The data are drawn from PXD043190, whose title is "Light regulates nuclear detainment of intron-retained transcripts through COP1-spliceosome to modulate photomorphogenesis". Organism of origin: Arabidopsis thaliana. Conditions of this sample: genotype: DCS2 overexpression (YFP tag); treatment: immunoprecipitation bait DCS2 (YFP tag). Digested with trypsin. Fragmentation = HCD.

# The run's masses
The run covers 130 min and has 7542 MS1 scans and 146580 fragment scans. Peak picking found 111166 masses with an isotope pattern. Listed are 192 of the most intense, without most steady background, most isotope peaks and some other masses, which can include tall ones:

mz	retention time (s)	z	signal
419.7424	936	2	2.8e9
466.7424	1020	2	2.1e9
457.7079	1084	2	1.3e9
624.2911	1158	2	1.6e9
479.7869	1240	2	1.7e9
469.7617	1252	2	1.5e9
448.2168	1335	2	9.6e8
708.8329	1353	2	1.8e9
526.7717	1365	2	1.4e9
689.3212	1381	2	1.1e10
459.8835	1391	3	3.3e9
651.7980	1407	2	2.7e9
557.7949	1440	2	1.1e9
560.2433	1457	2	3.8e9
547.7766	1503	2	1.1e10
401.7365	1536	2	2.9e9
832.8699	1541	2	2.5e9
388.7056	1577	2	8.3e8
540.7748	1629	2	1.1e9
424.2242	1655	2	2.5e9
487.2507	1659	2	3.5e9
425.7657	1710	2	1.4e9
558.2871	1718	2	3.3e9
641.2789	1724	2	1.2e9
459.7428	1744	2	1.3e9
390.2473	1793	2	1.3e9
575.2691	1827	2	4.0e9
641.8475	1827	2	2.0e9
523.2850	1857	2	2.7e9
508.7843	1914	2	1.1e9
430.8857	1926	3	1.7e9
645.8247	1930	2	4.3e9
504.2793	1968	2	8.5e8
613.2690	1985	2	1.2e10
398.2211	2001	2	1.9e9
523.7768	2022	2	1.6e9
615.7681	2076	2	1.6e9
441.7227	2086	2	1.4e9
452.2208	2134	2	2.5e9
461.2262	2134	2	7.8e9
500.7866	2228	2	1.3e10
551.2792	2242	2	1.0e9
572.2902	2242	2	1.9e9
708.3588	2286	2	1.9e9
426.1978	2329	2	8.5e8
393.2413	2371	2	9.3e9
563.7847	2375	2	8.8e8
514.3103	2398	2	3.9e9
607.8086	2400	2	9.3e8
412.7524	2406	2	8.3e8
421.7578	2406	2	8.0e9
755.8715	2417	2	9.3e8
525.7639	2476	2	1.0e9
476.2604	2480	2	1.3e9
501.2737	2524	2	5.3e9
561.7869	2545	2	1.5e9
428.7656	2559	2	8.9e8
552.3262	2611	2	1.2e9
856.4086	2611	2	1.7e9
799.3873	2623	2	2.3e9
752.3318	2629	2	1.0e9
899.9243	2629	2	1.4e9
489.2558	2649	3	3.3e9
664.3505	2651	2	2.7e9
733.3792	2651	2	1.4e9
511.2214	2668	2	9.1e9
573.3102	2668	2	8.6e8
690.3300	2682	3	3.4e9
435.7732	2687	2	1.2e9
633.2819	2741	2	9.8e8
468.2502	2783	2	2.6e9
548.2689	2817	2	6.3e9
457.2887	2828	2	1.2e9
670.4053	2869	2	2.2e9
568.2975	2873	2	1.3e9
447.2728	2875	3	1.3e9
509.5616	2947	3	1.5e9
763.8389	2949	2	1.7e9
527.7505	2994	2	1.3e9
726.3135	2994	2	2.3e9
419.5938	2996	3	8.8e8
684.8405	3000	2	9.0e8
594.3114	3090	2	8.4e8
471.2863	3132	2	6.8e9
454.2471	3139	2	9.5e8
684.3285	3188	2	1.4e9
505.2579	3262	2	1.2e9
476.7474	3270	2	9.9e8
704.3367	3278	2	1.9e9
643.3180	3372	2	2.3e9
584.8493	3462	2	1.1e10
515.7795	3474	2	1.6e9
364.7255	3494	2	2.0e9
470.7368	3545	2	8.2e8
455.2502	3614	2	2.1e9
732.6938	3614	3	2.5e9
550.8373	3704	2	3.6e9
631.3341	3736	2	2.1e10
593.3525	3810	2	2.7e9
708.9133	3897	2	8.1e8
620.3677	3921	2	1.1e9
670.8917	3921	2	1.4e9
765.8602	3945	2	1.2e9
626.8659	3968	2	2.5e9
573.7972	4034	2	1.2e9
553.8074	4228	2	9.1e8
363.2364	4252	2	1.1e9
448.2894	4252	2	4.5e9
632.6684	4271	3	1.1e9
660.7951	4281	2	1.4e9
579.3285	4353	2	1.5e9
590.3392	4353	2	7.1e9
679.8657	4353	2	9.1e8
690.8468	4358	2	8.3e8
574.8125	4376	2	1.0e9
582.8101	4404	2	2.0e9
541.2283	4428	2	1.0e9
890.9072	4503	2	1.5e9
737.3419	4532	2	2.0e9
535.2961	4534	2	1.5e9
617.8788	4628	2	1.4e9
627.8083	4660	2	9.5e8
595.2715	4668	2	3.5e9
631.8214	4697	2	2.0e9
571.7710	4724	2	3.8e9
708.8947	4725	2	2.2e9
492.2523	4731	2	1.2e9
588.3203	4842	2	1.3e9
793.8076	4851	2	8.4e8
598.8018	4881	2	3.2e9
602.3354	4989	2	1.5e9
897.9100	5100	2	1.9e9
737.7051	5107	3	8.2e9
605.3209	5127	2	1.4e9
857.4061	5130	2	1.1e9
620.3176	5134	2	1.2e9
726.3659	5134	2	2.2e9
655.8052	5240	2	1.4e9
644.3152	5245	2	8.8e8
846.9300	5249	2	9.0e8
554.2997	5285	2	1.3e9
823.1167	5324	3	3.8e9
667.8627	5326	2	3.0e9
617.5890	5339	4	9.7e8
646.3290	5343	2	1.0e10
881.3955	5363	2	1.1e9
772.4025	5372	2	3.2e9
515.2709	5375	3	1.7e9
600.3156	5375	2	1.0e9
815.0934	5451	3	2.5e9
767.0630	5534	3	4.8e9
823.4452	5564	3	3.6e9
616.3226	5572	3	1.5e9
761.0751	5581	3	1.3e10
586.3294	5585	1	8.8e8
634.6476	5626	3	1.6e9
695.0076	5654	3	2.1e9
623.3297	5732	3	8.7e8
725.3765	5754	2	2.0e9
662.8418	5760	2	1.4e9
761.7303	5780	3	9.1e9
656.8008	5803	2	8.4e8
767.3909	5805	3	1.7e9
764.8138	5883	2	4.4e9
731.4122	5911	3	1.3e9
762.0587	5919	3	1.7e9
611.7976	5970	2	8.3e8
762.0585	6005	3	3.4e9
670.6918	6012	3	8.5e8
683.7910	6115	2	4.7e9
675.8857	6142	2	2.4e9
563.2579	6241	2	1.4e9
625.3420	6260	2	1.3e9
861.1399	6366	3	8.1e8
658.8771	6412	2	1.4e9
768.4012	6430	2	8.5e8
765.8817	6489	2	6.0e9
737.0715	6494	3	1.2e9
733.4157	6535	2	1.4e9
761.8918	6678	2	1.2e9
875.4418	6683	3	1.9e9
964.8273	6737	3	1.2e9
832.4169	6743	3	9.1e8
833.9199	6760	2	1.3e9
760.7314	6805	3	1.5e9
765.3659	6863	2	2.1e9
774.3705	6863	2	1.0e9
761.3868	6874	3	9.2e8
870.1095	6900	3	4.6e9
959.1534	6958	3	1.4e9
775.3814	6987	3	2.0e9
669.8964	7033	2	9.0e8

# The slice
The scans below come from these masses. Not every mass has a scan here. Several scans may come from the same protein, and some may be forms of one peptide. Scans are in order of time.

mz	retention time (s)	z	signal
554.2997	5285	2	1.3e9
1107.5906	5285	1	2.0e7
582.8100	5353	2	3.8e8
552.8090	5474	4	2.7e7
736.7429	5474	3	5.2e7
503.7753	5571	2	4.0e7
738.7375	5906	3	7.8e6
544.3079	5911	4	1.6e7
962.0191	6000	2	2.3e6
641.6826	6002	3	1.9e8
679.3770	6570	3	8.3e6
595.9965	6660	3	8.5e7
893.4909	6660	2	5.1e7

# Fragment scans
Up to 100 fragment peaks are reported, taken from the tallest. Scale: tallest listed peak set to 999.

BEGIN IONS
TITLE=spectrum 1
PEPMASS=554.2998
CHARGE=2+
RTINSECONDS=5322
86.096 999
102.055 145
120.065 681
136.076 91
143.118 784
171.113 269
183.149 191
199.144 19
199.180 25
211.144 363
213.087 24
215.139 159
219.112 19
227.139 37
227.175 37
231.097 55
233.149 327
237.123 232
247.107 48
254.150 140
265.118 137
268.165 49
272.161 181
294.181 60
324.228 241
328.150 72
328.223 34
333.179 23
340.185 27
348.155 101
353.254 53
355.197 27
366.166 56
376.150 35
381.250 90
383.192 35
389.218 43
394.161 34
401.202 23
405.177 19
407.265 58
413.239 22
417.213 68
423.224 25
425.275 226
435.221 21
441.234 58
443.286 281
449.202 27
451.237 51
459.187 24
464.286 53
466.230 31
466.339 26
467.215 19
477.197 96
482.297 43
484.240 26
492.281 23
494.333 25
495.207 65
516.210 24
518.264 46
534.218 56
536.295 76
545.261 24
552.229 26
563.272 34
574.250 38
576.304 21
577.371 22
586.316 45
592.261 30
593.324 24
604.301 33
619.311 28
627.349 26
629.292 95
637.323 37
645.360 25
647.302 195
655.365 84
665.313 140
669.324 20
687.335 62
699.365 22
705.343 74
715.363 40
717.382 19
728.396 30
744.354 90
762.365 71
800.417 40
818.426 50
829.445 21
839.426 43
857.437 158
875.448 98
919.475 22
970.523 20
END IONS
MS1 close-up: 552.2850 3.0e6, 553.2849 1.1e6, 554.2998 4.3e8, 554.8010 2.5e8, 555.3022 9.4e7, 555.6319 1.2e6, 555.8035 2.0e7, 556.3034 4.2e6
Putative peptide: GITYTEPLLT (confident)
From: DEAD-box ATP-dependent RNA helicase 35 (RH35, Q9LU46)
Matched peaks:
imm(L/I)	86.096
y1-H2O	102.055
y1	120.065
imm(Y)	136.076
a2	143.118
b2	171.113
PL-CO internal	183.149
LL-CO internal	199.180
PL internal	211.144
TE-H2O internal	213.087
y2-H2O	215.139
LL internal	227.175
TE internal	231.097
y2	233.149
TY-CO internal	237.123
TY-H2O internal	247.107
b3-H2O	254.150
TY internal	265.118
b3	272.161
PLL internal	324.228
TEP internal	328.150
y3-H2O	328.223
EPL internal	340.185
TYT-H2O internal	348.155
TYT internal	366.166
YTE-H2O internal	376.150
YTE internal	394.161
b4-H2O	417.213
y4-H2O	425.275
b4	435.221
TEPL internal	441.234
y4	443.286
TYTE internal	495.207
b5-H2O	518.264
b6-H2O	647.302
y6-H2O	655.365
b6	665.313
b7-H2O	744.354
b7	762.365
y7-H2O	818.426
b8-H2O	857.437
b8	875.448
y8-H2O	919.475
b9-H2O	970.523

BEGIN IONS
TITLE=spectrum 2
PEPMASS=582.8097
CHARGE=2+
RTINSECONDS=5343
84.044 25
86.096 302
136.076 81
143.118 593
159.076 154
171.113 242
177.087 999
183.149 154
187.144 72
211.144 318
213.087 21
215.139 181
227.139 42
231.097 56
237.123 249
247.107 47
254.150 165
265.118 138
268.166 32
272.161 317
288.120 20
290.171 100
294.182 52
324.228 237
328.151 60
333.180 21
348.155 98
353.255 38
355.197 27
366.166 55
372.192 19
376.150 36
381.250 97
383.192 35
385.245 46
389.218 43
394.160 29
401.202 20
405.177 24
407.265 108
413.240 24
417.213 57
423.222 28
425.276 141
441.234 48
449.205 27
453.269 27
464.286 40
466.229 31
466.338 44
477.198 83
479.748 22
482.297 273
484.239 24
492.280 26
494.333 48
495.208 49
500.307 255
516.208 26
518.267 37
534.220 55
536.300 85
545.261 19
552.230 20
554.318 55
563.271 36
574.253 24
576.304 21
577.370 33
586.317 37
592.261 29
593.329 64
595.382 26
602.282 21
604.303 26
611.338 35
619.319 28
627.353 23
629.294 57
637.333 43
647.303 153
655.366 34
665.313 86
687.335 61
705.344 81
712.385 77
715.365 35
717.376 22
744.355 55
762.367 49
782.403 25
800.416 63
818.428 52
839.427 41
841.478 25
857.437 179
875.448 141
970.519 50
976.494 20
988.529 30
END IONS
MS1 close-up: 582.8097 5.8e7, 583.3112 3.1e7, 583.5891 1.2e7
Relative to scan 1, the neutral mass is about 57.02 Da heavier. Shared peaks include that scan's b2, b3, b6, b7 and b8. Moved by the same mass: scan 1's y1 to 177.087 (y2 here), y2 to 290.171 (y3 here), y4 to 500.307 (y5 here).
Putative peptide: GITYTEPLLTG (confident)
From: DEAD-box ATP-dependent RNA helicase 35 (RH35, Q9LU46)
Matched peaks:
imm(E-H2O)	84.044
imm(L/I)	86.096
imm(Y)	136.076
a2	143.118
y2-H2O	159.076
b2	171.113
y2	177.087
PL-CO internal	183.149
IT-CO internal	187.144
PL internal	211.144
TE-H2O internal	213.087
IT internal	215.139
TE internal	231.097
TY-CO internal	237.123
TY-H2O internal	247.107
b3-H2O	254.150
TY internal	265.118
b3	272.161
y3	290.171
PLL internal	324.228
TEP internal	328.151
TYT-H2O internal	348.155
TYT internal	366.166
YTE-H2O internal	376.150
y4-H2O	385.245
YTE internal	394.160
b4-H2O	417.213
PLLT internal	425.276
TEPL internal	441.234
EPLL internal	453.269
y5-H2O	482.297
TYTE internal	495.208
y5	500.307
y6-H2O	611.338
b6-H2O	647.303
b6	665.313
y7-H2O	712.385
b7-H2O	744.355
b7	762.367
b8-H2O	857.437
b8	875.448
b9-H2O	970.519
y9-H2O	976.494
b9	988.529

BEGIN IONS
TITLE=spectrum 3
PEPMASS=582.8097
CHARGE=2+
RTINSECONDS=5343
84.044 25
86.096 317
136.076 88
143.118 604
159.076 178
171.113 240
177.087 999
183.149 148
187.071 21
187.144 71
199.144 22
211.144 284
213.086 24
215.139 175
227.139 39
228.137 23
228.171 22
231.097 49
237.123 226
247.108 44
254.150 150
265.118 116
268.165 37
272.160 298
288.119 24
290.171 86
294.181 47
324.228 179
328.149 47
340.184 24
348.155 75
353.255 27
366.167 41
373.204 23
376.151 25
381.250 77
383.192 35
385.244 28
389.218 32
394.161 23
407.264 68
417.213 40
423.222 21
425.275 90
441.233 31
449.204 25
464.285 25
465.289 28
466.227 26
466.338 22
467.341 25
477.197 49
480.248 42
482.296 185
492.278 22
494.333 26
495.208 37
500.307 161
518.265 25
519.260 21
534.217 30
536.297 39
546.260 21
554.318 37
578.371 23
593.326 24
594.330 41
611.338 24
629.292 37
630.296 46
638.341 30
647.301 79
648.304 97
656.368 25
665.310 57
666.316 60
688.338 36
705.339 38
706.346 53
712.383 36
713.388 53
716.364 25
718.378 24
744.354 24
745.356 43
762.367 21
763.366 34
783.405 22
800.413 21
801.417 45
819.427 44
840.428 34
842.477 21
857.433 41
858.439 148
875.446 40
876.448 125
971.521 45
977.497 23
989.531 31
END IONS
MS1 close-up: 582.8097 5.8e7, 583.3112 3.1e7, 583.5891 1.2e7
Same precursor as scan 2 and at about the same time. Recurring here: that scan's b2, b3, b6, b7, b8, y2, y3 and y5.
Putative peptide: GITYTEPLLTG (confident)
From: DEAD-box ATP-dependent RNA helicase 35 (RH35, Q9LU46)
Matched peaks:
imm(E-H2O)	84.044
imm(L/I)	86.096
imm(Y)	136.076
a2	143.118
y2-H2O	159.076
b2	171.113
y2	177.087
PL-CO internal	183.149
IT-CO internal	187.144
PL internal	211.144
TE-H2O internal	213.086
IT internal	215.139
TE internal	231.097
TY-CO internal	237.123
TY-H2O internal	247.108
b3-H2O	254.150
TY internal	265.118
b3	272.160
y3	290.171
PLL internal	324.228
TEP internal	328.149
EPL internal	340.184
TYT-H2O internal	348.155
TYT internal	366.167
YTE-H2O internal	376.151
y4-H2O	385.244
YTE internal	394.161
b4-H2O	417.213
PLLT internal	425.275
TEPL internal	441.233
y5-H2O	482.296
TYTE internal	495.208
y5	500.307
b5-H2O	518.265
y6-H2O	611.338
b6-H2O	647.301
b6	665.310
y7-H2O	712.383
b7-H2O	744.354
b7	762.367
b8-H2O	857.433
b8	875.446

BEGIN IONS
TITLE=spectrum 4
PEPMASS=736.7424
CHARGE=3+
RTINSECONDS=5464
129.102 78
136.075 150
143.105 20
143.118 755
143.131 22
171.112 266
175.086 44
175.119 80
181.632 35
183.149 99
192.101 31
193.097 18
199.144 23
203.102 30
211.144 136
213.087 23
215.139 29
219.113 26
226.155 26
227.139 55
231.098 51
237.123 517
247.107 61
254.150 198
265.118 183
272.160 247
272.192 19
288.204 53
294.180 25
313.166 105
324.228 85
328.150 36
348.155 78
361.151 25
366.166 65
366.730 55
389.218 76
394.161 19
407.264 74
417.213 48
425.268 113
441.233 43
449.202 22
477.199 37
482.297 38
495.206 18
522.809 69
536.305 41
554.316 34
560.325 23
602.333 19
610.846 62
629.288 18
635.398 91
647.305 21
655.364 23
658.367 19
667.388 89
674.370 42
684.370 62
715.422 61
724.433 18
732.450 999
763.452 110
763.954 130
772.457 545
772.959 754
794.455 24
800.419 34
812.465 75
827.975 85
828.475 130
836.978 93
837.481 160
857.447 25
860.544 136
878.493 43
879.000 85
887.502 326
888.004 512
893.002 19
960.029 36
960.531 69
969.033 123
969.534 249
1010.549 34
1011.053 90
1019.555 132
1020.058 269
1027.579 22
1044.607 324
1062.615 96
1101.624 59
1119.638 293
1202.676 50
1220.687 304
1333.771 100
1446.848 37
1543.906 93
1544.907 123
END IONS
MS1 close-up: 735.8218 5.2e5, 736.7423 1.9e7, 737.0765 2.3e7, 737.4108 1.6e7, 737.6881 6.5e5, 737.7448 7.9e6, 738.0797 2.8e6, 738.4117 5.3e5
Relative to scan 2, this peptide measures about 1043.60 Da heavier. Recurring here: scan 2's b2 and b3. Shifted by that mass: that scan's y2 to 1220.687 (y10 here), y3 to 1333.771 (y11 here), y5 to 1543.906 (y13 here).
Putative peptide: GITYTEPLLTGW[Oxidation]KPPLHIR (fairly confident)
From: DEAD-box ATP-dependent RNA helicase 35 (RH35, Q9LU46)
Matched peaks:
imm(Y)	136.075
a2	143.118
b2	171.112
y1	175.119
PL-CO internal	183.149
TE-CO internal	203.102
PL internal	211.144
TE-H2O internal	213.087
IT internal	215.139
KP internal	226.155
TE internal	231.098
TY-CO internal	237.123
TY-H2O internal	247.107
b3-H2O	254.150
TY internal	265.118
b3	272.160
y2	288.204
PLL internal	324.228
TEP internal	328.150
TYT-H2O internal	348.155
TGW[Oxidation] internal	361.151
TYT internal	366.166
y6²⁺	366.730
YTE internal	394.161
b4-H2O	417.213
TEPL internal	441.233
PLLTG internal	482.297
TYTE internal	495.206
y9²⁺	560.325
y10-NH3²⁺	602.333
y10²⁺	610.846
y5	635.398
b6-H2O	647.305
y11²⁺	667.388
PLLTGW[Oxidation] internal	684.370
y6-NH3	715.422
y6	732.450
y13-H2O²⁺	763.452
y13-H2O²⁺ M+1	763.954
y13²⁺	772.457
y13²⁺ M+1	772.959
y14-H2O²⁺	827.975
y14-H2O²⁺ M+1	828.475
y14²⁺	836.978
y14²⁺ M+1	837.481
y7	860.544
y15-H2O²⁺	878.493
y15-H2O²⁺ M+1	879.000
y15²⁺	887.502
y15²⁺ M+1	888.004
y16-H2O²⁺	960.029
y16-H2O²⁺ M+1	960.531
y16²⁺	969.033
y16²⁺ M+1	969.534
y17-H2O²⁺	1010.549
y17-NH3²⁺	1011.053
y17²⁺	1019.555
y17²⁺ M+1	1020.058
y8	1062.615
y9	1119.638
y10-H2O	1202.676
y10	1220.687
y11	1333.771
y12	1446.848
y13	1543.906
y13 M+1	1544.907

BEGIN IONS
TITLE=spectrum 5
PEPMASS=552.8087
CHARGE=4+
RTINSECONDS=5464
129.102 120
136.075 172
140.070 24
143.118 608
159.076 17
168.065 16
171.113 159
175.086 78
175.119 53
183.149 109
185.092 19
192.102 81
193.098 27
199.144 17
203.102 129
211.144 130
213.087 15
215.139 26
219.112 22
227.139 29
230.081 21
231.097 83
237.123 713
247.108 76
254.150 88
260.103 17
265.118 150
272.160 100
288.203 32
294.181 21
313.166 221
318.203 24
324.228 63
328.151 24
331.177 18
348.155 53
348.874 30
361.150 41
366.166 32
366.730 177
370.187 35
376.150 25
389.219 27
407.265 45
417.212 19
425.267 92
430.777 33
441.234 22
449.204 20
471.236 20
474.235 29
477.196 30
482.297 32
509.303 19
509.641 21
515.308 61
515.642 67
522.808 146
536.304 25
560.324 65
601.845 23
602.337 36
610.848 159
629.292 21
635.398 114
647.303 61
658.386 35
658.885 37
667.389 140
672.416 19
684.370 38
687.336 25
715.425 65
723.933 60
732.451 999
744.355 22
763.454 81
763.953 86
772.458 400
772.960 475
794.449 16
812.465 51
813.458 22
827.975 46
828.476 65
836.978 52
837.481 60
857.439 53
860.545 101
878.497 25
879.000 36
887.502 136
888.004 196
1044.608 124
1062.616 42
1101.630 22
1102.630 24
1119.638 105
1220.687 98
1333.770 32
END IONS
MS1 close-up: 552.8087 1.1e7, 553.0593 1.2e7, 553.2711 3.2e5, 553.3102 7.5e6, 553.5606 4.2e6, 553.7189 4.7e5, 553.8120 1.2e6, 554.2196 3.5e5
Same neutral mass as scan 4, in a different charge state and at about the same time. Shared peaks include scan 4's y9²⁺, y10, y10²⁺, y11, y11²⁺, y13²⁺, y14²⁺ and y15²⁺.
Putative peptide: GITYTEPLLTGW[Oxidation]KPPLHIR (fairly confident)
From: DEAD-box ATP-dependent RNA helicase 35 (RH35, Q9LU46)
Matched peaks:
imm(Y)	136.075
a2	143.118
TG internal	159.076
b2	171.113
y1	175.119
PL-CO internal	183.149
TE-CO internal	203.102
PL internal	211.144
TE-H2O internal	213.087
IT internal	215.139
TE internal	231.097
TY-CO internal	237.123
TY-H2O internal	247.108
b3-H2O	254.150
GW[Oxidation] internal	260.103
TY internal	265.118
b3	272.160
y2	288.203
y5²⁺	318.203
PLL internal	324.228
TEP internal	328.151
W[Oxidation]K internal	331.177
TYT-H2O internal	348.155
TGW[Oxidation] internal	361.150
TYT internal	366.166
y6²⁺	366.730
b4-H2O	417.212
y7²⁺	430.777
TEPL internal	441.234
LTGW[Oxidation] internal	474.235
PLLTG internal	482.297
y13³⁺	515.308
y13³⁺ M+1	515.642
y9²⁺	560.324
y10-H2O²⁺	601.845
y10-NH3²⁺	602.337
y10²⁺	610.848
y5	635.398
b6-H2O	647.303
y11-H2O²⁺	658.386
y11-H2O²⁺ M+1	658.885
y11²⁺	667.389
PLLTGW[Oxidation] internal	684.370
y6-NH3	715.425
y12²⁺	723.933
y6	732.451
b7-H2O	744.355
y13-H2O²⁺	763.454
y13-H2O²⁺ M+1	763.953
y13²⁺	772.458
y13²⁺ M+1	772.960
y14-H2O²⁺	827.975
y14-H2O²⁺ M+1	828.476
y14²⁺	836.978
y14²⁺ M+1	837.481
b8-H2O	857.439
y7	860.545
y15-H2O²⁺	878.497
y15-H2O²⁺ M+1	879.000
y15²⁺	887.502
y15²⁺ M+1	888.004
y8	1062.616
y9	1119.638
y10	1220.687
y11	1333.770

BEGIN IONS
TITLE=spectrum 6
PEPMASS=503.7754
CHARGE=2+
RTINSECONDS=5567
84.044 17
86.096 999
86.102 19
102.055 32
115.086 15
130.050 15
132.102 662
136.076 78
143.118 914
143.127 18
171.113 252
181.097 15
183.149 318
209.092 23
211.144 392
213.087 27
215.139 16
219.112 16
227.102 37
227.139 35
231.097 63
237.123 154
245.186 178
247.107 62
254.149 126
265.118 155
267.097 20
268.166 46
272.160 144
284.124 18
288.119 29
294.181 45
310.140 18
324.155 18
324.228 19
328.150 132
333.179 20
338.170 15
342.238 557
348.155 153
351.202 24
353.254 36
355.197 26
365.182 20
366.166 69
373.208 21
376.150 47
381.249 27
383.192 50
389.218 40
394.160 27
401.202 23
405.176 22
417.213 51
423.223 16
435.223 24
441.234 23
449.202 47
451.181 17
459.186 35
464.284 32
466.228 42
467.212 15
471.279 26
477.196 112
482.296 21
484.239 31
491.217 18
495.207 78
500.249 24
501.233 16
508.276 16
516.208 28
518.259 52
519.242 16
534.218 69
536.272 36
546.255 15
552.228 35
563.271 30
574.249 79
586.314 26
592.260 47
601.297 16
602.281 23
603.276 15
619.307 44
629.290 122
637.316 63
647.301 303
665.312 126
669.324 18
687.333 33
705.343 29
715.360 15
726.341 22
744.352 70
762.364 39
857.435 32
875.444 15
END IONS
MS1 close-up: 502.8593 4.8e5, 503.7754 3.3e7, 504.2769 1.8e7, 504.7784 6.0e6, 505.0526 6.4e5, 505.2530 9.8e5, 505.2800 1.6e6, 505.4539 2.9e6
Compared with scan 1, the neutral mass is about 101.05 Da lighter. The peaks in common include that scan's b2, b3, b4, b6, b7 and b8. Shifted by that mass: scan 1's y2 to 132.102 (y1 here), y4 to 342.238 (y3 here).
Putative peptide: GITYTEPLL (confident)
From: DEAD-box ATP-dependent RNA helicase 35 (RH35, Q9LU46)
Matched peaks:
imm(E-H2O)	84.044
imm(L/I)	86.096
imm(E)	102.055
y1	132.102
imm(Y)	136.076
a2	143.118
b2	171.113
PL-CO internal	183.149
EP-H2O internal	209.092
PL internal	211.144
TE-H2O internal	213.087
IT internal	215.139
EP internal	227.102
TE internal	231.097
TY-CO internal	237.123
y2	245.186
TY-H2O internal	247.107
b3-H2O	254.149
TY internal	265.118
b3	272.160
TEP-H2O internal	310.140
y3-H2O	324.228
TEP internal	328.150
y3	342.238
TYT-H2O internal	348.155
TYT internal	366.166
YTE-H2O internal	376.150
YTE internal	394.160
b4-H2O	417.213
b4	435.223
TEPL internal	441.234
y4	471.279
TYTE internal	495.207
a5	508.276
b5-H2O	518.259
b5	536.272
a6	637.316
b6-H2O	647.301
b6	665.312
b7-H2O	744.352
b7	762.364
b8-H2O	857.435
b8	875.444

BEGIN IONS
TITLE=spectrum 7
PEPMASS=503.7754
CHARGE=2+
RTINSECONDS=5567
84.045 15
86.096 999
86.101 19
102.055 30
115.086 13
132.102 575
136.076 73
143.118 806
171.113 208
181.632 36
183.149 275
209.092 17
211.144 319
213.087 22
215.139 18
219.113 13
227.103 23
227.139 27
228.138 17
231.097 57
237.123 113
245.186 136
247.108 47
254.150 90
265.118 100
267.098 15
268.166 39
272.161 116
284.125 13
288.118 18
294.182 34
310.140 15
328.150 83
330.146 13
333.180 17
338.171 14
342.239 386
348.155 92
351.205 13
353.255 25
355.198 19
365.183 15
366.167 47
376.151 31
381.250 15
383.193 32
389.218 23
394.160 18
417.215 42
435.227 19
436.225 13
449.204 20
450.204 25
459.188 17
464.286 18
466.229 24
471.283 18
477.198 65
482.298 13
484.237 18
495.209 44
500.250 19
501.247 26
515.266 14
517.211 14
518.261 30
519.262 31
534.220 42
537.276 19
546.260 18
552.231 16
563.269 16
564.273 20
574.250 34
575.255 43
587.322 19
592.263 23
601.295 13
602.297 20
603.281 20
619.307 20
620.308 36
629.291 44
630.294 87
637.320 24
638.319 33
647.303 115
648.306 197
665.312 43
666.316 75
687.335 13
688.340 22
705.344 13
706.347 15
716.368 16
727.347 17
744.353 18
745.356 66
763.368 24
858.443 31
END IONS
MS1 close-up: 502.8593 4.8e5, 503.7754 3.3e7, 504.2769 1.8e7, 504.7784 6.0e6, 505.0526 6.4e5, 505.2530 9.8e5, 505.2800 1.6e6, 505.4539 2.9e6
The same precursor as scan 6 and at about the same time. Shared peaks include that scan's b2, b3, b4, b6, y1, y2, y3 and y4.
Putative peptide: GITYTEPLL (confident)
From: DEAD-box ATP-dependent RNA helicase 35 (RH35, Q9LU46)
Matched peaks:
imm(E-H2O)	84.045
imm(L/I)	86.096
imm(E)	102.055
y1	132.102
imm(Y)	136.076
a2	143.118
b2	171.113
PL-CO internal	183.149
EP-H2O internal	209.092
PL internal	211.144
TE-H2O internal	213.087
IT internal	215.139
EP internal	227.103
TE internal	231.097
TY-CO internal	237.123
y2	245.186
TY-H2O internal	247.108
b3-H2O	254.150
TY internal	265.118
b3	272.161
TEP-H2O internal	310.140
TEP internal	328.150
y3	342.239
TYT-H2O internal	348.155
TYT internal	366.167
YTE-H2O internal	376.151
YTE internal	394.160
b4-H2O	417.215
b4	435.227
y4	471.283
TYTE internal	495.209
b5-H2O	518.261
a6	637.320
b6-H2O	647.303
b6	665.312
b7-H2O	744.353

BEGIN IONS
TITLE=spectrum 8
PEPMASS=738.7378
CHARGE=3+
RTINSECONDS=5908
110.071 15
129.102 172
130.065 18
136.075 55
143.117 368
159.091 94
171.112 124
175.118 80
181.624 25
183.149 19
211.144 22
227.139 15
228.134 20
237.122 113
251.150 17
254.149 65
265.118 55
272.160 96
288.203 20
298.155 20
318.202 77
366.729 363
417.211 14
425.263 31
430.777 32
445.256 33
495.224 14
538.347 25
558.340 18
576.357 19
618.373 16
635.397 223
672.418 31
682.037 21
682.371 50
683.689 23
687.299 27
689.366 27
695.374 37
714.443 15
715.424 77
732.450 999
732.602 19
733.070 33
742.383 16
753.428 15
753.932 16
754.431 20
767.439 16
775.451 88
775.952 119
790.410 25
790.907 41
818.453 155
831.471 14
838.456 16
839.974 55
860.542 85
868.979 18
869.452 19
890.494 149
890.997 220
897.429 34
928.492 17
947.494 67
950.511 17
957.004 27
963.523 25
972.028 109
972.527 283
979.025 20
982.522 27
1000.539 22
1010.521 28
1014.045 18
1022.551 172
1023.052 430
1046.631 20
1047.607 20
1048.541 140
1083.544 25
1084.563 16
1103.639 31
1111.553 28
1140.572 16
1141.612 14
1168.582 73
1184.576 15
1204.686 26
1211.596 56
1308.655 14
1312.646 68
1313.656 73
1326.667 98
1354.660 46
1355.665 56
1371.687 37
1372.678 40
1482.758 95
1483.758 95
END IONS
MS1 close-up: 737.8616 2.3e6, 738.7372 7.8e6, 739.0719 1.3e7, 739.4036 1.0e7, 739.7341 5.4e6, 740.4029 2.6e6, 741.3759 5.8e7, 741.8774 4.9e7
Compared with scan 5, the neutral mass is about 5.99 Da heavier. The peaks in common include that scan's y1, y2, y5, y5²⁺, y6, y6²⁺, y7 and y7²⁺. Moved by the same mass, divided by the ion's charge: that scan's y14²⁺ to 839.974, y15²⁺ to 890.494.
Putative peptide: GITYTEPLLTGWKPPLHIR + a sodium ion in place of a proton (+21.982 Da) (site open) (fairly confident)
From: DEAD-box ATP-dependent RNA helicase 35 (RH35, Q9LU46)
Matched peaks:
imm(H)	110.071
imm(Y)	136.075
a2	143.117
imm(W)	159.091
b2	171.112
y1	175.118
PL-CO internal	183.149
PL internal	211.144
TY-CO internal	237.122
LH internal	251.150
b3-H2O	254.149
TY internal	265.118
b3	272.160
y2	288.203
y5²⁺	318.202
y6²⁺	366.729
b4-H2O	417.211
y3	425.263
y7²⁺	430.777
PPLH internal	445.256
y4	538.347
PPLHI internal	558.340
y5-NH3	618.373
y5	635.397
y17³⁺	682.037
y17³⁺ M+1	682.371
b6	687.299
y6-NH3	715.424
y6	732.450
precursor-NH3³⁺	733.070
b14²⁺	790.410
b14²⁺ M+1	790.907
y14²⁺	839.974
y7	860.542
y15²⁺	890.494
y15²⁺ M+1	890.997
b8	897.429
y16-NH3²⁺	963.523
y16²⁺	972.028
a9	982.522
b9	1010.521
y17-NH3²⁺	1014.045
y17²⁺	1022.551
y8	1046.631
y9	1103.639
b10	1111.553
b11	1168.582
y10	1204.686
a12	1326.667
b12	1354.660
b12 M+1	1355.665
b13	1482.758
b13 M+1	1483.758

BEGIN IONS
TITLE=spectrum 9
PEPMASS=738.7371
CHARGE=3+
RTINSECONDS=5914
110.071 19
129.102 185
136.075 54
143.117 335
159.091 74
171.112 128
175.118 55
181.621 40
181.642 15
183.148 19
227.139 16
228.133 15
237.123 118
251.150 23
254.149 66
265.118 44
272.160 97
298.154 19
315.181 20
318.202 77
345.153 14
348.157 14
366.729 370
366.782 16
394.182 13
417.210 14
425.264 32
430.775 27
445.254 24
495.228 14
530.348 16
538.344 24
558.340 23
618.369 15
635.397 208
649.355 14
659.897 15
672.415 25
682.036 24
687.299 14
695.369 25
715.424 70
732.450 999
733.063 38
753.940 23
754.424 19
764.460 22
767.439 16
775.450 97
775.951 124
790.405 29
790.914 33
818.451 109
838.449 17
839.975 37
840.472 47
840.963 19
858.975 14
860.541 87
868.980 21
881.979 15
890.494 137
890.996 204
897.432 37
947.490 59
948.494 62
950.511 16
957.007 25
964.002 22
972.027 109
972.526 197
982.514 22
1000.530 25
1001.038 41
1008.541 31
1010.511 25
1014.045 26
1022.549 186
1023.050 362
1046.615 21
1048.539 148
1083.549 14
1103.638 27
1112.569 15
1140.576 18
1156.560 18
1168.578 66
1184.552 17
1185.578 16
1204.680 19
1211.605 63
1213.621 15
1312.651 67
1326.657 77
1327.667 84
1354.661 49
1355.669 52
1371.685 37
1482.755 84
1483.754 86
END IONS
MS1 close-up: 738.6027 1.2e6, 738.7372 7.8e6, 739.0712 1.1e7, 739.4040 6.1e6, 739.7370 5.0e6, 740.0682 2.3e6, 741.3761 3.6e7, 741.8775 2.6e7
The same precursor as scan 8 and at about the same time. The peaks in common include that scan's y8, y9, y10, y14²⁺, y15²⁺, y16²⁺, y17²⁺ and y17³⁺.
Putative peptide: GITYTEPLLTGWKPPLHIR plus a sodium ion in place of a proton (+21.982 Da), site not determined (fairly confident)
From: DEAD-box ATP-dependent RNA helicase 35 (RH35, Q9LU46)
Matched peaks:
imm(H)	110.071
imm(Y)	136.075
a2	143.117
imm(W)	159.091
b2	171.112
y1	175.118
TY-CO internal	237.123
LH internal	251.150
b3-H2O	254.149
TY internal	265.118
b3	272.160
WK internal	315.181
y5²⁺	318.202
TGW internal	345.153
y6²⁺	366.729
b4-H2O	417.210
y3	425.264
y7²⁺	430.775
PPLH internal	445.254
y4	538.344
PPLHI internal	558.340
y5-NH3	618.369
y5	635.397
y17³⁺	682.036
b6	687.299
y6-NH3	715.424
y6	732.450
precursor-NH3³⁺	733.063
y13²⁺	764.460
b14²⁺	790.405
b14²⁺ M+1	790.914
y14²⁺	839.975
y14²⁺ M+1	840.472
y7	860.541
y15-NH3²⁺	881.979
y15²⁺	890.494
y15²⁺ M+1	890.996
b8	897.432
b17²⁺	964.002
y16²⁺	972.027
y16²⁺ M+1	972.526
a9	982.514
b9	1010.511
y17-NH3²⁺	1014.045
y17²⁺	1022.549
y17²⁺ M+1	1023.050
y8	1046.615
y9	1103.638
b11	1168.578
y10	1204.680
a12	1326.657
a12 M+1	1327.667
b12	1354.661
b12 M+1	1355.669
b13	1482.755
b13 M+1	1483.754

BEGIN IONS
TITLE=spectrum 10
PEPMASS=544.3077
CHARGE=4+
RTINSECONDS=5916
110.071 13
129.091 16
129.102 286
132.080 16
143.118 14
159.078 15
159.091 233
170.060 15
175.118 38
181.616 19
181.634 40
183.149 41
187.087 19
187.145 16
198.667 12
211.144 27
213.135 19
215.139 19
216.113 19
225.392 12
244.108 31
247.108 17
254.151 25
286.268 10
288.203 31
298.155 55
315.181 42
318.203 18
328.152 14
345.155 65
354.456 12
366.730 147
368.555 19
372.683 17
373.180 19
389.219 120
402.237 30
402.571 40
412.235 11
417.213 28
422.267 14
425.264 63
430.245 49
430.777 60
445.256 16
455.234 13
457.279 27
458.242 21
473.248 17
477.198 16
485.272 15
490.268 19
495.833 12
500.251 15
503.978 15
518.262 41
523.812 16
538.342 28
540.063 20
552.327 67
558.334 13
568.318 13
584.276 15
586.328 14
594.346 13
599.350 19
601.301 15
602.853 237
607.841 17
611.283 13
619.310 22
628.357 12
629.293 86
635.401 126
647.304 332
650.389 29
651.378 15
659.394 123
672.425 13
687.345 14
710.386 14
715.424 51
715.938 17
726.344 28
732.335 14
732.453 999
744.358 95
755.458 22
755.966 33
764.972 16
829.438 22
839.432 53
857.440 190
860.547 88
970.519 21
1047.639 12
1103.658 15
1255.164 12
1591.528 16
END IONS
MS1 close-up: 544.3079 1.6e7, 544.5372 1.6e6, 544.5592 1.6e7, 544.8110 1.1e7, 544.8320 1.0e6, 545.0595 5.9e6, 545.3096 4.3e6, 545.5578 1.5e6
Putative peptide: GITYT[Dehydrated]EPLLTGWKPPLHIR (tentative) or GIT[Dehydrated]YTEPLLTGWKPPLHIR (tentative)
Positional isomers that this scan does not fully resolve.
From: DEAD-box ATP-dependent RNA helicase 35 (RH35, Q9LU46)
Matched peaks for the leading candidate:
imm(H)	110.071
a2	143.118
TG internal	159.078
imm(W)	159.091
y1	175.118
PL-CO internal	183.149
IT-CO internal	187.145
PL internal	211.144
y3²⁺	213.135
IT internal	215.139
GW-CO internal	216.113
GW internal	244.108
YT[Dehydrated] internal	247.108
b3-H2O	254.151
y2	288.203
WK internal	315.181
y5²⁺	318.203
TGW internal	345.155
y6²⁺	366.730
y9³⁺	368.555
y10³⁺	402.237
y10³⁺ M+1	402.571
WKP internal	412.235
b4-H2O	417.213
y7-NH3²⁺	422.267
y3	425.264
y7²⁺	430.777
PPLH internal	445.256
LTGW internal	458.242
TGWK internal	473.248
TYT[Dehydrated]E internal	477.198
a5	490.268
b5-H2O	500.251
b5	518.262
y8²⁺	523.812
y4	538.342
y9²⁺	552.327
y10²⁺	602.853
a6	619.310
b6-H2O	629.293
y5	635.401
b6	647.304
y11-H2O²⁺	650.389
y11²⁺	659.394
y6-NH3	715.424
y12²⁺	715.938
b7-H2O	726.344
y6	732.453
b7	744.358
y13-H2O²⁺	755.458
b8-H2O	839.432
b8	857.440
y7	860.547
b9	970.519
y9	1103.658

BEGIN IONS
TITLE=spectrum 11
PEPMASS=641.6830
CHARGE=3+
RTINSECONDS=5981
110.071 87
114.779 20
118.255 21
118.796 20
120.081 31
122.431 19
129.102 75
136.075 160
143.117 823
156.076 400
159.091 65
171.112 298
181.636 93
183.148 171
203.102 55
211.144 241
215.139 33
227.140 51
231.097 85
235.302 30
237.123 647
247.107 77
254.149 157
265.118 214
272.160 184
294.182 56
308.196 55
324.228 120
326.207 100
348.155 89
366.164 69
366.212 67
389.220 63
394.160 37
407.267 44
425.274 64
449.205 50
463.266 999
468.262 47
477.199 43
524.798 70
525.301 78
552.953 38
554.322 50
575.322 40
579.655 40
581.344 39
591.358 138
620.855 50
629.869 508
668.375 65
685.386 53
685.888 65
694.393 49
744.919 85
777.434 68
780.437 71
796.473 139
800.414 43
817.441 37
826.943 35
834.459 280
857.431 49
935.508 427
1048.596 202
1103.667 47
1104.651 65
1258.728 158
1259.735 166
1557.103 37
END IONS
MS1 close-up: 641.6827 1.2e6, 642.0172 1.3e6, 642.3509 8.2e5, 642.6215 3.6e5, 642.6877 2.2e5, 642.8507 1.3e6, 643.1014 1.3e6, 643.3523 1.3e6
Against scan 2, the neutral mass is about 758.42 Da heavier. The peaks in common include scan 2's b2 and b3. Shifted by that mass: that scan's y2 to 935.508 (y8 here), y3 to 1048.596 (y9 here), y5 to 1258.728 (y11 here).
Putative peptide: GITYTEPLLTGWKPPLH (confident)
From: DEAD-box ATP-dependent RNA helicase 35 (RH35, Q9LU46)
Matched peaks:
imm(H)	110.071
imm(Y)	136.075
a2	143.117
y1	156.076
imm(W)	159.091
b2	171.112
PL-CO internal	183.148
TE-CO internal	203.102
PL internal	211.144
IT internal	215.139
TE internal	231.097
TY-CO internal	237.123
TY-H2O internal	247.107
b3-H2O	254.149
TY internal	265.118
b3	272.160
PPL internal	308.196
PLL internal	324.228
TYT-H2O internal	348.155
TYT internal	366.164
y3	366.212
y6²⁺	389.220
YTE internal	394.160
PLLT internal	425.274
y4	463.266
y8²⁺	468.262
y9²⁺	524.798
y9²⁺ M+1	525.301
y10²⁺	581.344
y5	591.358
y11-H2O²⁺	620.855
y11²⁺	629.869
PLLTGW internal	668.375
y12-H2O²⁺	685.386
y12-NH3²⁺	685.888
y12²⁺	694.393
y13²⁺	744.919
y6	777.434
y7-NH3	817.441
y7	834.459
b8-H2O	857.431
y8	935.508
y9	1048.596
y11	1258.728
y11 M+1	1259.735

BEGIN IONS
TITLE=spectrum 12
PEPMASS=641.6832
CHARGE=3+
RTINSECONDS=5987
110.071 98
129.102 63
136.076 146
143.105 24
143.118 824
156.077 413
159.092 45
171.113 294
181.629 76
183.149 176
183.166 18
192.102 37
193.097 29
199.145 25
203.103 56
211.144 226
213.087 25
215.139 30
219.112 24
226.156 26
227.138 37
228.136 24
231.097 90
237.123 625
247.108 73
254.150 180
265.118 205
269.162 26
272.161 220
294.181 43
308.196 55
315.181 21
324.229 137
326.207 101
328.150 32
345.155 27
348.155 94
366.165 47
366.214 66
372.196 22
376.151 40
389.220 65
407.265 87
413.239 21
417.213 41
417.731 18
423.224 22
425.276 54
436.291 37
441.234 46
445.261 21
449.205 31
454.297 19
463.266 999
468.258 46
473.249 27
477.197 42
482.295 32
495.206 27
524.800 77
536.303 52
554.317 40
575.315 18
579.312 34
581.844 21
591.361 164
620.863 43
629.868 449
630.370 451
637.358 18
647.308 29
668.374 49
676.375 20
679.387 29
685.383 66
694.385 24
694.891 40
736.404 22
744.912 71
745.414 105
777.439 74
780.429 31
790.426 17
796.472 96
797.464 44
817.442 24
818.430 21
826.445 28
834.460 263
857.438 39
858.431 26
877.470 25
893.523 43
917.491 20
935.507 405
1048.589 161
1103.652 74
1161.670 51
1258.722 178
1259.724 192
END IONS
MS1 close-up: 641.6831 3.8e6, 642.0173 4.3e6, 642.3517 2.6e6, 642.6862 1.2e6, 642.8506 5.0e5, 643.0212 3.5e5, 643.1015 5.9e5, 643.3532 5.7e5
Same precursor as scan 11 and at about the same time. Recurring here: that scan's y8, y8²⁺, y9, y9²⁺, y11, y11²⁺, y12²⁺ and y13²⁺.
Putative peptide: GITYTEPLLTGWKPPLH (confident)
From: DEAD-box ATP-dependent RNA helicase 35 (RH35, Q9LU46)
Matched peaks:
imm(H)	110.071
imm(Y)	136.076
a2	143.118
y1	156.077
imm(W)	159.092
b2	171.113
PL-CO internal	183.149
TE-CO internal	203.103
PL internal	211.144
TE-H2O internal	213.087
IT internal	215.139
KP internal	226.156
TE internal	231.097
TY-CO internal	237.123
TY-H2O internal	247.108
b3-H2O	254.150
TY internal	265.118
y2	269.162
b3	272.161
PPL internal	308.196
WK internal	315.181
PLL internal	324.229
TEP internal	328.150
TGW internal	345.155
TYT-H2O internal	348.155
TYT internal	366.165
y3	366.214
y6²⁺	389.220
b4-H2O	417.213
y7²⁺	417.731
PLLT internal	425.276
KPPL internal	436.291
TEPL internal	441.234
y4	463.266
y8²⁺	468.258
TGWK internal	473.249
PLLTG internal	482.295
TYTE internal	495.206
y9²⁺	524.800
y5	591.361
y11-H2O²⁺	620.863
y11²⁺	629.868
y11²⁺ M+1	630.370
b6-H2O	647.308
PLLTGW internal	668.374
y12-H2O²⁺	685.383
y12²⁺	694.385
y12²⁺ M+1	694.891
y13-NH3²⁺	736.404
y13²⁺	744.912
y13²⁺ M+1	745.414
y6	777.439
y14²⁺	826.445
y7	834.460
b8-H2O	857.438
y8-H2O	917.491
y8	935.507
y9	1048.589
y10	1161.670
y11	1258.722
y11 M+1	1259.724

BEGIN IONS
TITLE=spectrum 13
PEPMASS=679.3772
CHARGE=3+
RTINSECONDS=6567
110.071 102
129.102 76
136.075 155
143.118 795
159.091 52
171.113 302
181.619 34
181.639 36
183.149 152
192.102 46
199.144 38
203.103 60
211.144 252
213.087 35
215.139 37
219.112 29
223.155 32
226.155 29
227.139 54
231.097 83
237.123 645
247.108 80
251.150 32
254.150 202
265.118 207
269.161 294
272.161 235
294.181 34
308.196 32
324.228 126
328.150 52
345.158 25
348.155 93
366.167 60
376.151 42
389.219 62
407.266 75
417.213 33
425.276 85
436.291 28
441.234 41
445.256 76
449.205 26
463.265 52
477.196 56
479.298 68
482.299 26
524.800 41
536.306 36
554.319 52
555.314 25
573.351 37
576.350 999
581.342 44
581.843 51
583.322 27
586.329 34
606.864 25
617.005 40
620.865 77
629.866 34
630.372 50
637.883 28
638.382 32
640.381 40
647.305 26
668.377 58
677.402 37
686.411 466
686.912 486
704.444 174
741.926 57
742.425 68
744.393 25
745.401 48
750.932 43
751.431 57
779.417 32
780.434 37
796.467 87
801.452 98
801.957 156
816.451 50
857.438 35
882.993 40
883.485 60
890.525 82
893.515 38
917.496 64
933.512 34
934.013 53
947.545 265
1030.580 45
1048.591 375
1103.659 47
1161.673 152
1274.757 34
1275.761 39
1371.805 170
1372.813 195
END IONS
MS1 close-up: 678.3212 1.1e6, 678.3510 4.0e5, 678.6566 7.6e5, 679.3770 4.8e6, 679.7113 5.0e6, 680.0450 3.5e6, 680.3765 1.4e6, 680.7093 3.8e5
Relative to scan 12, the neutral mass is about 113.08 Da heavier. Shared peaks include scan 12's b2 and b3. Shifted by that mass: that scan's y1 to 269.161 (y2 here), y3 to 479.298 (y4 here), y4 to 576.350 (y5 here), y5 to 704.444 (y6 here), y6 to 890.525 (y7 here).
Putative peptide: GITYTEPLLTGWKPPLHI (confident)
From: DEAD-box ATP-dependent RNA helicase 35 (RH35, Q9LU46)
Matched peaks:
imm(H)	110.071
imm(Y)	136.075
a2	143.118
imm(W)	159.091
b2	171.113
PL-CO internal	183.149
TE-CO internal	203.103
PL internal	211.144
TE-H2O internal	213.087
IT internal	215.139
KP internal	226.155
TE internal	231.097
TY-CO internal	237.123
TY-H2O internal	247.108
y2-H2O	251.150
b3-H2O	254.150
TY internal	265.118
y2	269.161
b3	272.161
PPL internal	308.196
PLL internal	324.228
TEP internal	328.150
TGW internal	345.158
TYT-H2O internal	348.155
TYT internal	366.167
b4-H2O	417.213
PLLT internal	425.276
KPPL internal	436.291
TEPL internal	441.234
PPLH internal	445.256
y4	479.298
PLLTG internal	482.299
y9²⁺	524.800
y5	576.350
y10²⁺	581.342
y10²⁺ M+1	581.843
y11²⁺	637.883
y11²⁺ M+1	638.382
b6-H2O	647.305
PLLTGW internal	668.377
y12-H2O²⁺	677.402
y12²⁺	686.411
y12²⁺ M+1	686.912
y6	704.444
y13-H2O²⁺	741.926
y13-NH3²⁺	742.425
y13²⁺	750.932
y13²⁺ M+1	751.431
b14²⁺	779.417
y14²⁺	801.452
y14²⁺ M+1	801.957
b8-H2O	857.438
y15²⁺	882.993
y7	890.525
y16²⁺	933.512
y16²⁺ M+1	934.013
y8	947.545
y9-H2O	1030.580
y9	1048.591
y10	1161.673
y11	1274.757
y11 M+1	1275.761
y12	1371.805
y12 M+1	1372.813

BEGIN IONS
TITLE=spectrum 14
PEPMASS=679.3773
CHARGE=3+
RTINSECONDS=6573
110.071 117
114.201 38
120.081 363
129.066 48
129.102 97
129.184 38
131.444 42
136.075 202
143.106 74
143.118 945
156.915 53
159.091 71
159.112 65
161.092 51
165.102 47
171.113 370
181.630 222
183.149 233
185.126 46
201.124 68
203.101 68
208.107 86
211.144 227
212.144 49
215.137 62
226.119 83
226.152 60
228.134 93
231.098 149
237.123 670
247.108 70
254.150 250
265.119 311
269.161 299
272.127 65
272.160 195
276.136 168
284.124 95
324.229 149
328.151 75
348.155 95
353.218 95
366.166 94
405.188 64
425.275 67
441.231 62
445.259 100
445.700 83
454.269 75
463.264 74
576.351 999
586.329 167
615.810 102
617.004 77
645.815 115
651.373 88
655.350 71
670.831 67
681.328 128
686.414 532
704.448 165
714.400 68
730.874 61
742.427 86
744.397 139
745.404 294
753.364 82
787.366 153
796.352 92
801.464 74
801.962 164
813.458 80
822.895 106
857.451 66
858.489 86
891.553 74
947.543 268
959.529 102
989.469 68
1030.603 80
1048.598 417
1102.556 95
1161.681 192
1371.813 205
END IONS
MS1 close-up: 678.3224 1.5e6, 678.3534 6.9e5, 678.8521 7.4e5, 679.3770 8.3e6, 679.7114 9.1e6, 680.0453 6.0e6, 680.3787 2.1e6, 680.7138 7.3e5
The same precursor as scan 13 and at about the same time. Recurring here: that scan's y5, y6, y8, y9, y10, y12, y12²⁺ and y14²⁺.
Putative peptide: GITYTEPLLTGWKPPLHI (confident)
From: DEAD-box ATP-dependent RNA helicase 35 (RH35, Q9LU46)
Matched peaks:
imm(H)	110.071
imm(Y)	136.075
a2	143.118
imm(W)	159.091
b2	171.113
PL-CO internal	183.149
TE-CO internal	203.101
PL internal	211.144
TE internal	231.098
TY-CO internal	237.123
TY-H2O internal	247.108
b3-H2O	254.150
TY internal	265.119
y2	269.161
b3	272.160
PLL internal	324.229
TEP internal	328.151
TYT-H2O internal	348.155
TYT internal	366.166
PLLT internal	425.275
PPLH internal	445.259
y5	576.351
y12²⁺	686.414
y6	704.448
y13-NH3²⁺	742.427
y14²⁺	801.464
b8-H2O	857.451
y8	947.543
y9	1048.598
y10	1161.681
y12	1371.813

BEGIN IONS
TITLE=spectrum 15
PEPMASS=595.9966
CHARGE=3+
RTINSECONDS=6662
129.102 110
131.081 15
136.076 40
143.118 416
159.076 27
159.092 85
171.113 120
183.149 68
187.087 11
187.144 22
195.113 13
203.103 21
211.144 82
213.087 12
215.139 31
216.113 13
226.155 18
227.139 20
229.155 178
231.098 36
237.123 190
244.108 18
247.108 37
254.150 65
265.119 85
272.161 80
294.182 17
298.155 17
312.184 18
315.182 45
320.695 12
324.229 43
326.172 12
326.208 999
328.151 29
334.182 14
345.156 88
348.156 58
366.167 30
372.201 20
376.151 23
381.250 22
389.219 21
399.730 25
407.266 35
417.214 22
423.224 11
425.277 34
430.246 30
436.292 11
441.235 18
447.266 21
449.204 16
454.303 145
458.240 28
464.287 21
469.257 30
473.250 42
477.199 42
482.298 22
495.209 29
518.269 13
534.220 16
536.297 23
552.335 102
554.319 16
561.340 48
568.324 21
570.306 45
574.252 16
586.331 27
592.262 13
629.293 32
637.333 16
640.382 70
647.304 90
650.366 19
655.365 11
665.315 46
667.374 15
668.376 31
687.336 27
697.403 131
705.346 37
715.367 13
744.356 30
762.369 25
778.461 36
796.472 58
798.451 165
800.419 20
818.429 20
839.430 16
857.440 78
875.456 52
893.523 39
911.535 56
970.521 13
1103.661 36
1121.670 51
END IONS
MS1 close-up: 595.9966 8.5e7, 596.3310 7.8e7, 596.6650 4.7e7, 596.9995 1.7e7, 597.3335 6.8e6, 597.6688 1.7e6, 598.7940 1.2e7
Compared with scan 11, this peptide measures about 137.06 Da lighter. Recurring here: scan 11's b2 and b3. Shifted by that mass, divided by the ion's charge: scan 11's y3 to 229.155 (y2 here), y4 to 326.208 (y3 here), y5 to 454.303 (y4 here), y6 to 640.382 (y5 here), y6²⁺ to 320.695 (y5²⁺ here).
Putative peptide: GITYTEPLLTGWKPPL (confident)
From: DEAD-box ATP-dependent RNA helicase 35 (RH35, Q9LU46)
Matched peaks:
TG-CO internal	131.081
imm(Y)	136.076
a2	143.118
TG internal	159.076
imm(W)	159.092
b2	171.113
IT-CO internal	187.144
PP internal	195.113
TE-CO internal	203.103
y2-H2O	211.144
TE-H2O internal	213.087
IT internal	215.139
GW-CO internal	216.113
KP internal	226.155
y2	229.155
TE internal	231.098
TY-CO internal	237.123
GW internal	244.108
TY-H2O internal	247.108
b3-H2O	254.150
TY internal	265.119
b3	272.161
y5-NH3²⁺	312.184
WK internal	315.182
y5²⁺	320.695
PLL internal	324.229
y3	326.208
TEP internal	328.151
TGW internal	345.156
TYT-H2O internal	348.156
TYT internal	366.167
GWK internal	372.201
y7²⁺	399.730
b4-H2O	417.214
PLLT internal	425.277
y4-H2O	436.292
TEPL internal	441.235
y8-H2O²⁺	447.266
y4	454.303
LTGW internal	458.240
GWKP internal	469.257
TGWK internal	473.250
PLLTG internal	482.298
TYTE internal	495.209
y10-H2O²⁺	552.335
y10²⁺	561.340
y5	640.382
b6-H2O	647.304
b6	665.315
y12-H2O²⁺	667.374
PLLTGW internal	668.376
y6	697.403
b7-H2O	744.356
b7	762.369
y7	798.451
b8-H2O	857.440
b8	875.456
y8-H2O	893.523
y8	911.535
b9-H2O	970.521
y10-H2O	1103.661
y10	1121.670

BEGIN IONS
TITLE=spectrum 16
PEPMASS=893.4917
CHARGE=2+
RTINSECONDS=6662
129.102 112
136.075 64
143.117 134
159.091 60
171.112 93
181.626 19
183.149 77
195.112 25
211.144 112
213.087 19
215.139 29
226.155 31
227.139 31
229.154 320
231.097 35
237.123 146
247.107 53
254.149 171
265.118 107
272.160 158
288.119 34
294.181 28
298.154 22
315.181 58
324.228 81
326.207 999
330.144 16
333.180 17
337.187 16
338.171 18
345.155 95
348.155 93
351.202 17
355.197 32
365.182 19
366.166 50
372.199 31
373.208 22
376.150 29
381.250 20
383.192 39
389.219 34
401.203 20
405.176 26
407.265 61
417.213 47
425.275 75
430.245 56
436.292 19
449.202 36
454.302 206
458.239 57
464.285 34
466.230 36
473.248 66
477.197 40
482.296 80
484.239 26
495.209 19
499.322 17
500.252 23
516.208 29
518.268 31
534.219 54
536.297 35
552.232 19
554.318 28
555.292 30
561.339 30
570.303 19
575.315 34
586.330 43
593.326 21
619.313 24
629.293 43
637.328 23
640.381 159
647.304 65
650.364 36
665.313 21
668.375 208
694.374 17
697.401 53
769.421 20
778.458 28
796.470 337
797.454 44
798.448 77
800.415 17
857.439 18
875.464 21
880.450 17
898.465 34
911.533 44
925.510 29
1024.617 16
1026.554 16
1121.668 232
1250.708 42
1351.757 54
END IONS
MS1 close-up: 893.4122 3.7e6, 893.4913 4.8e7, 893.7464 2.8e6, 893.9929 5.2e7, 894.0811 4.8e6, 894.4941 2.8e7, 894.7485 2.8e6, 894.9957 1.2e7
Same neutral mass as scan 15, in a different charge state and at about the same time. Shared peaks include scan 15's y3, y4, y5, y6, y7, y8, y10 and y10²⁺.
Putative peptide: GITYTEPLLTGWKPPL (confident)
From: DEAD-box ATP-dependent RNA helicase 35 (RH35, Q9LU46)
Matched peaks:
imm(Y)	136.075
a2	143.117
imm(W)	159.091
b2	171.112
PP internal	195.112
y2-H2O	211.144
TE-H2O internal	213.087
IT internal	215.139
KP internal	226.155
y2	229.154
TE internal	231.097
TY-CO internal	237.123
TY-H2O internal	247.107
b3-H2O	254.149
TY internal	265.118
b3	272.160
WK internal	315.181
PLL internal	324.228
y3	326.207
TGW internal	345.155
TYT-H2O internal	348.155
TYT internal	366.166
b4-H2O	417.213
PLLT internal	425.275
y4-H2O	436.292
y4	454.302
LTGW internal	458.239
TGWK internal	473.248
PLLTG internal	482.296
TYTE internal	495.209
y10²⁺	561.339
y5	640.381
b6-H2O	647.304
b6	665.313
PLLTGW internal	668.375
y6	697.401
y7	798.448
b8-H2O	857.439
y8	911.533
y9	1024.617
y10	1121.668
y11	1250.708
y12	1351.757

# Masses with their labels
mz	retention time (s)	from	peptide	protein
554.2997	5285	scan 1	GITYTEPLLT	RH35
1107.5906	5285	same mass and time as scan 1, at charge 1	GITYTEPLLT	RH35
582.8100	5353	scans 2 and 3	GITYTEPLLTG	RH35
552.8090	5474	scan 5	GITYTEPLLTGW[Oxidation]KPPLHIR	RH35
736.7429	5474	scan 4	GITYTEPLLTGW[Oxidation]KPPLHIR	RH35
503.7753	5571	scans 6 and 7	GITYTEPLL	RH35
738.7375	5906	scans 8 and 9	GITYTEPLLTGWKPPLHIR with a sodium ion in place of a proton (+21.982 Da); the site is not settled	RH35
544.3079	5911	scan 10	GITYT[Dehydrated]EPLLTGWKPPLHIR (site uncertain)	RH35
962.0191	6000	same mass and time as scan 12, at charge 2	GITYTEPLLTGWKPPLH	RH35
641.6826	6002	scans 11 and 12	GITYTEPLLTGWKPPLH	RH35
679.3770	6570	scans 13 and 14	GITYTEPLLTGWKPPLHI	RH35
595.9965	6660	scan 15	GITYTEPLLTGWKPPL	RH35
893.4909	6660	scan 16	GITYTEPLLTGWKPPL	RH35

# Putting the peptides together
- Scans 1, 2, 3, 4, 5, 6, 7, 8, 9, 10, 11, 12, 13, 14, 15 and 16: 7 peptides of DEAD-box ATP-dependent RNA helicase 35 (RH35, Q9LU46). These scans cover residues 100-118 of its 591 residues.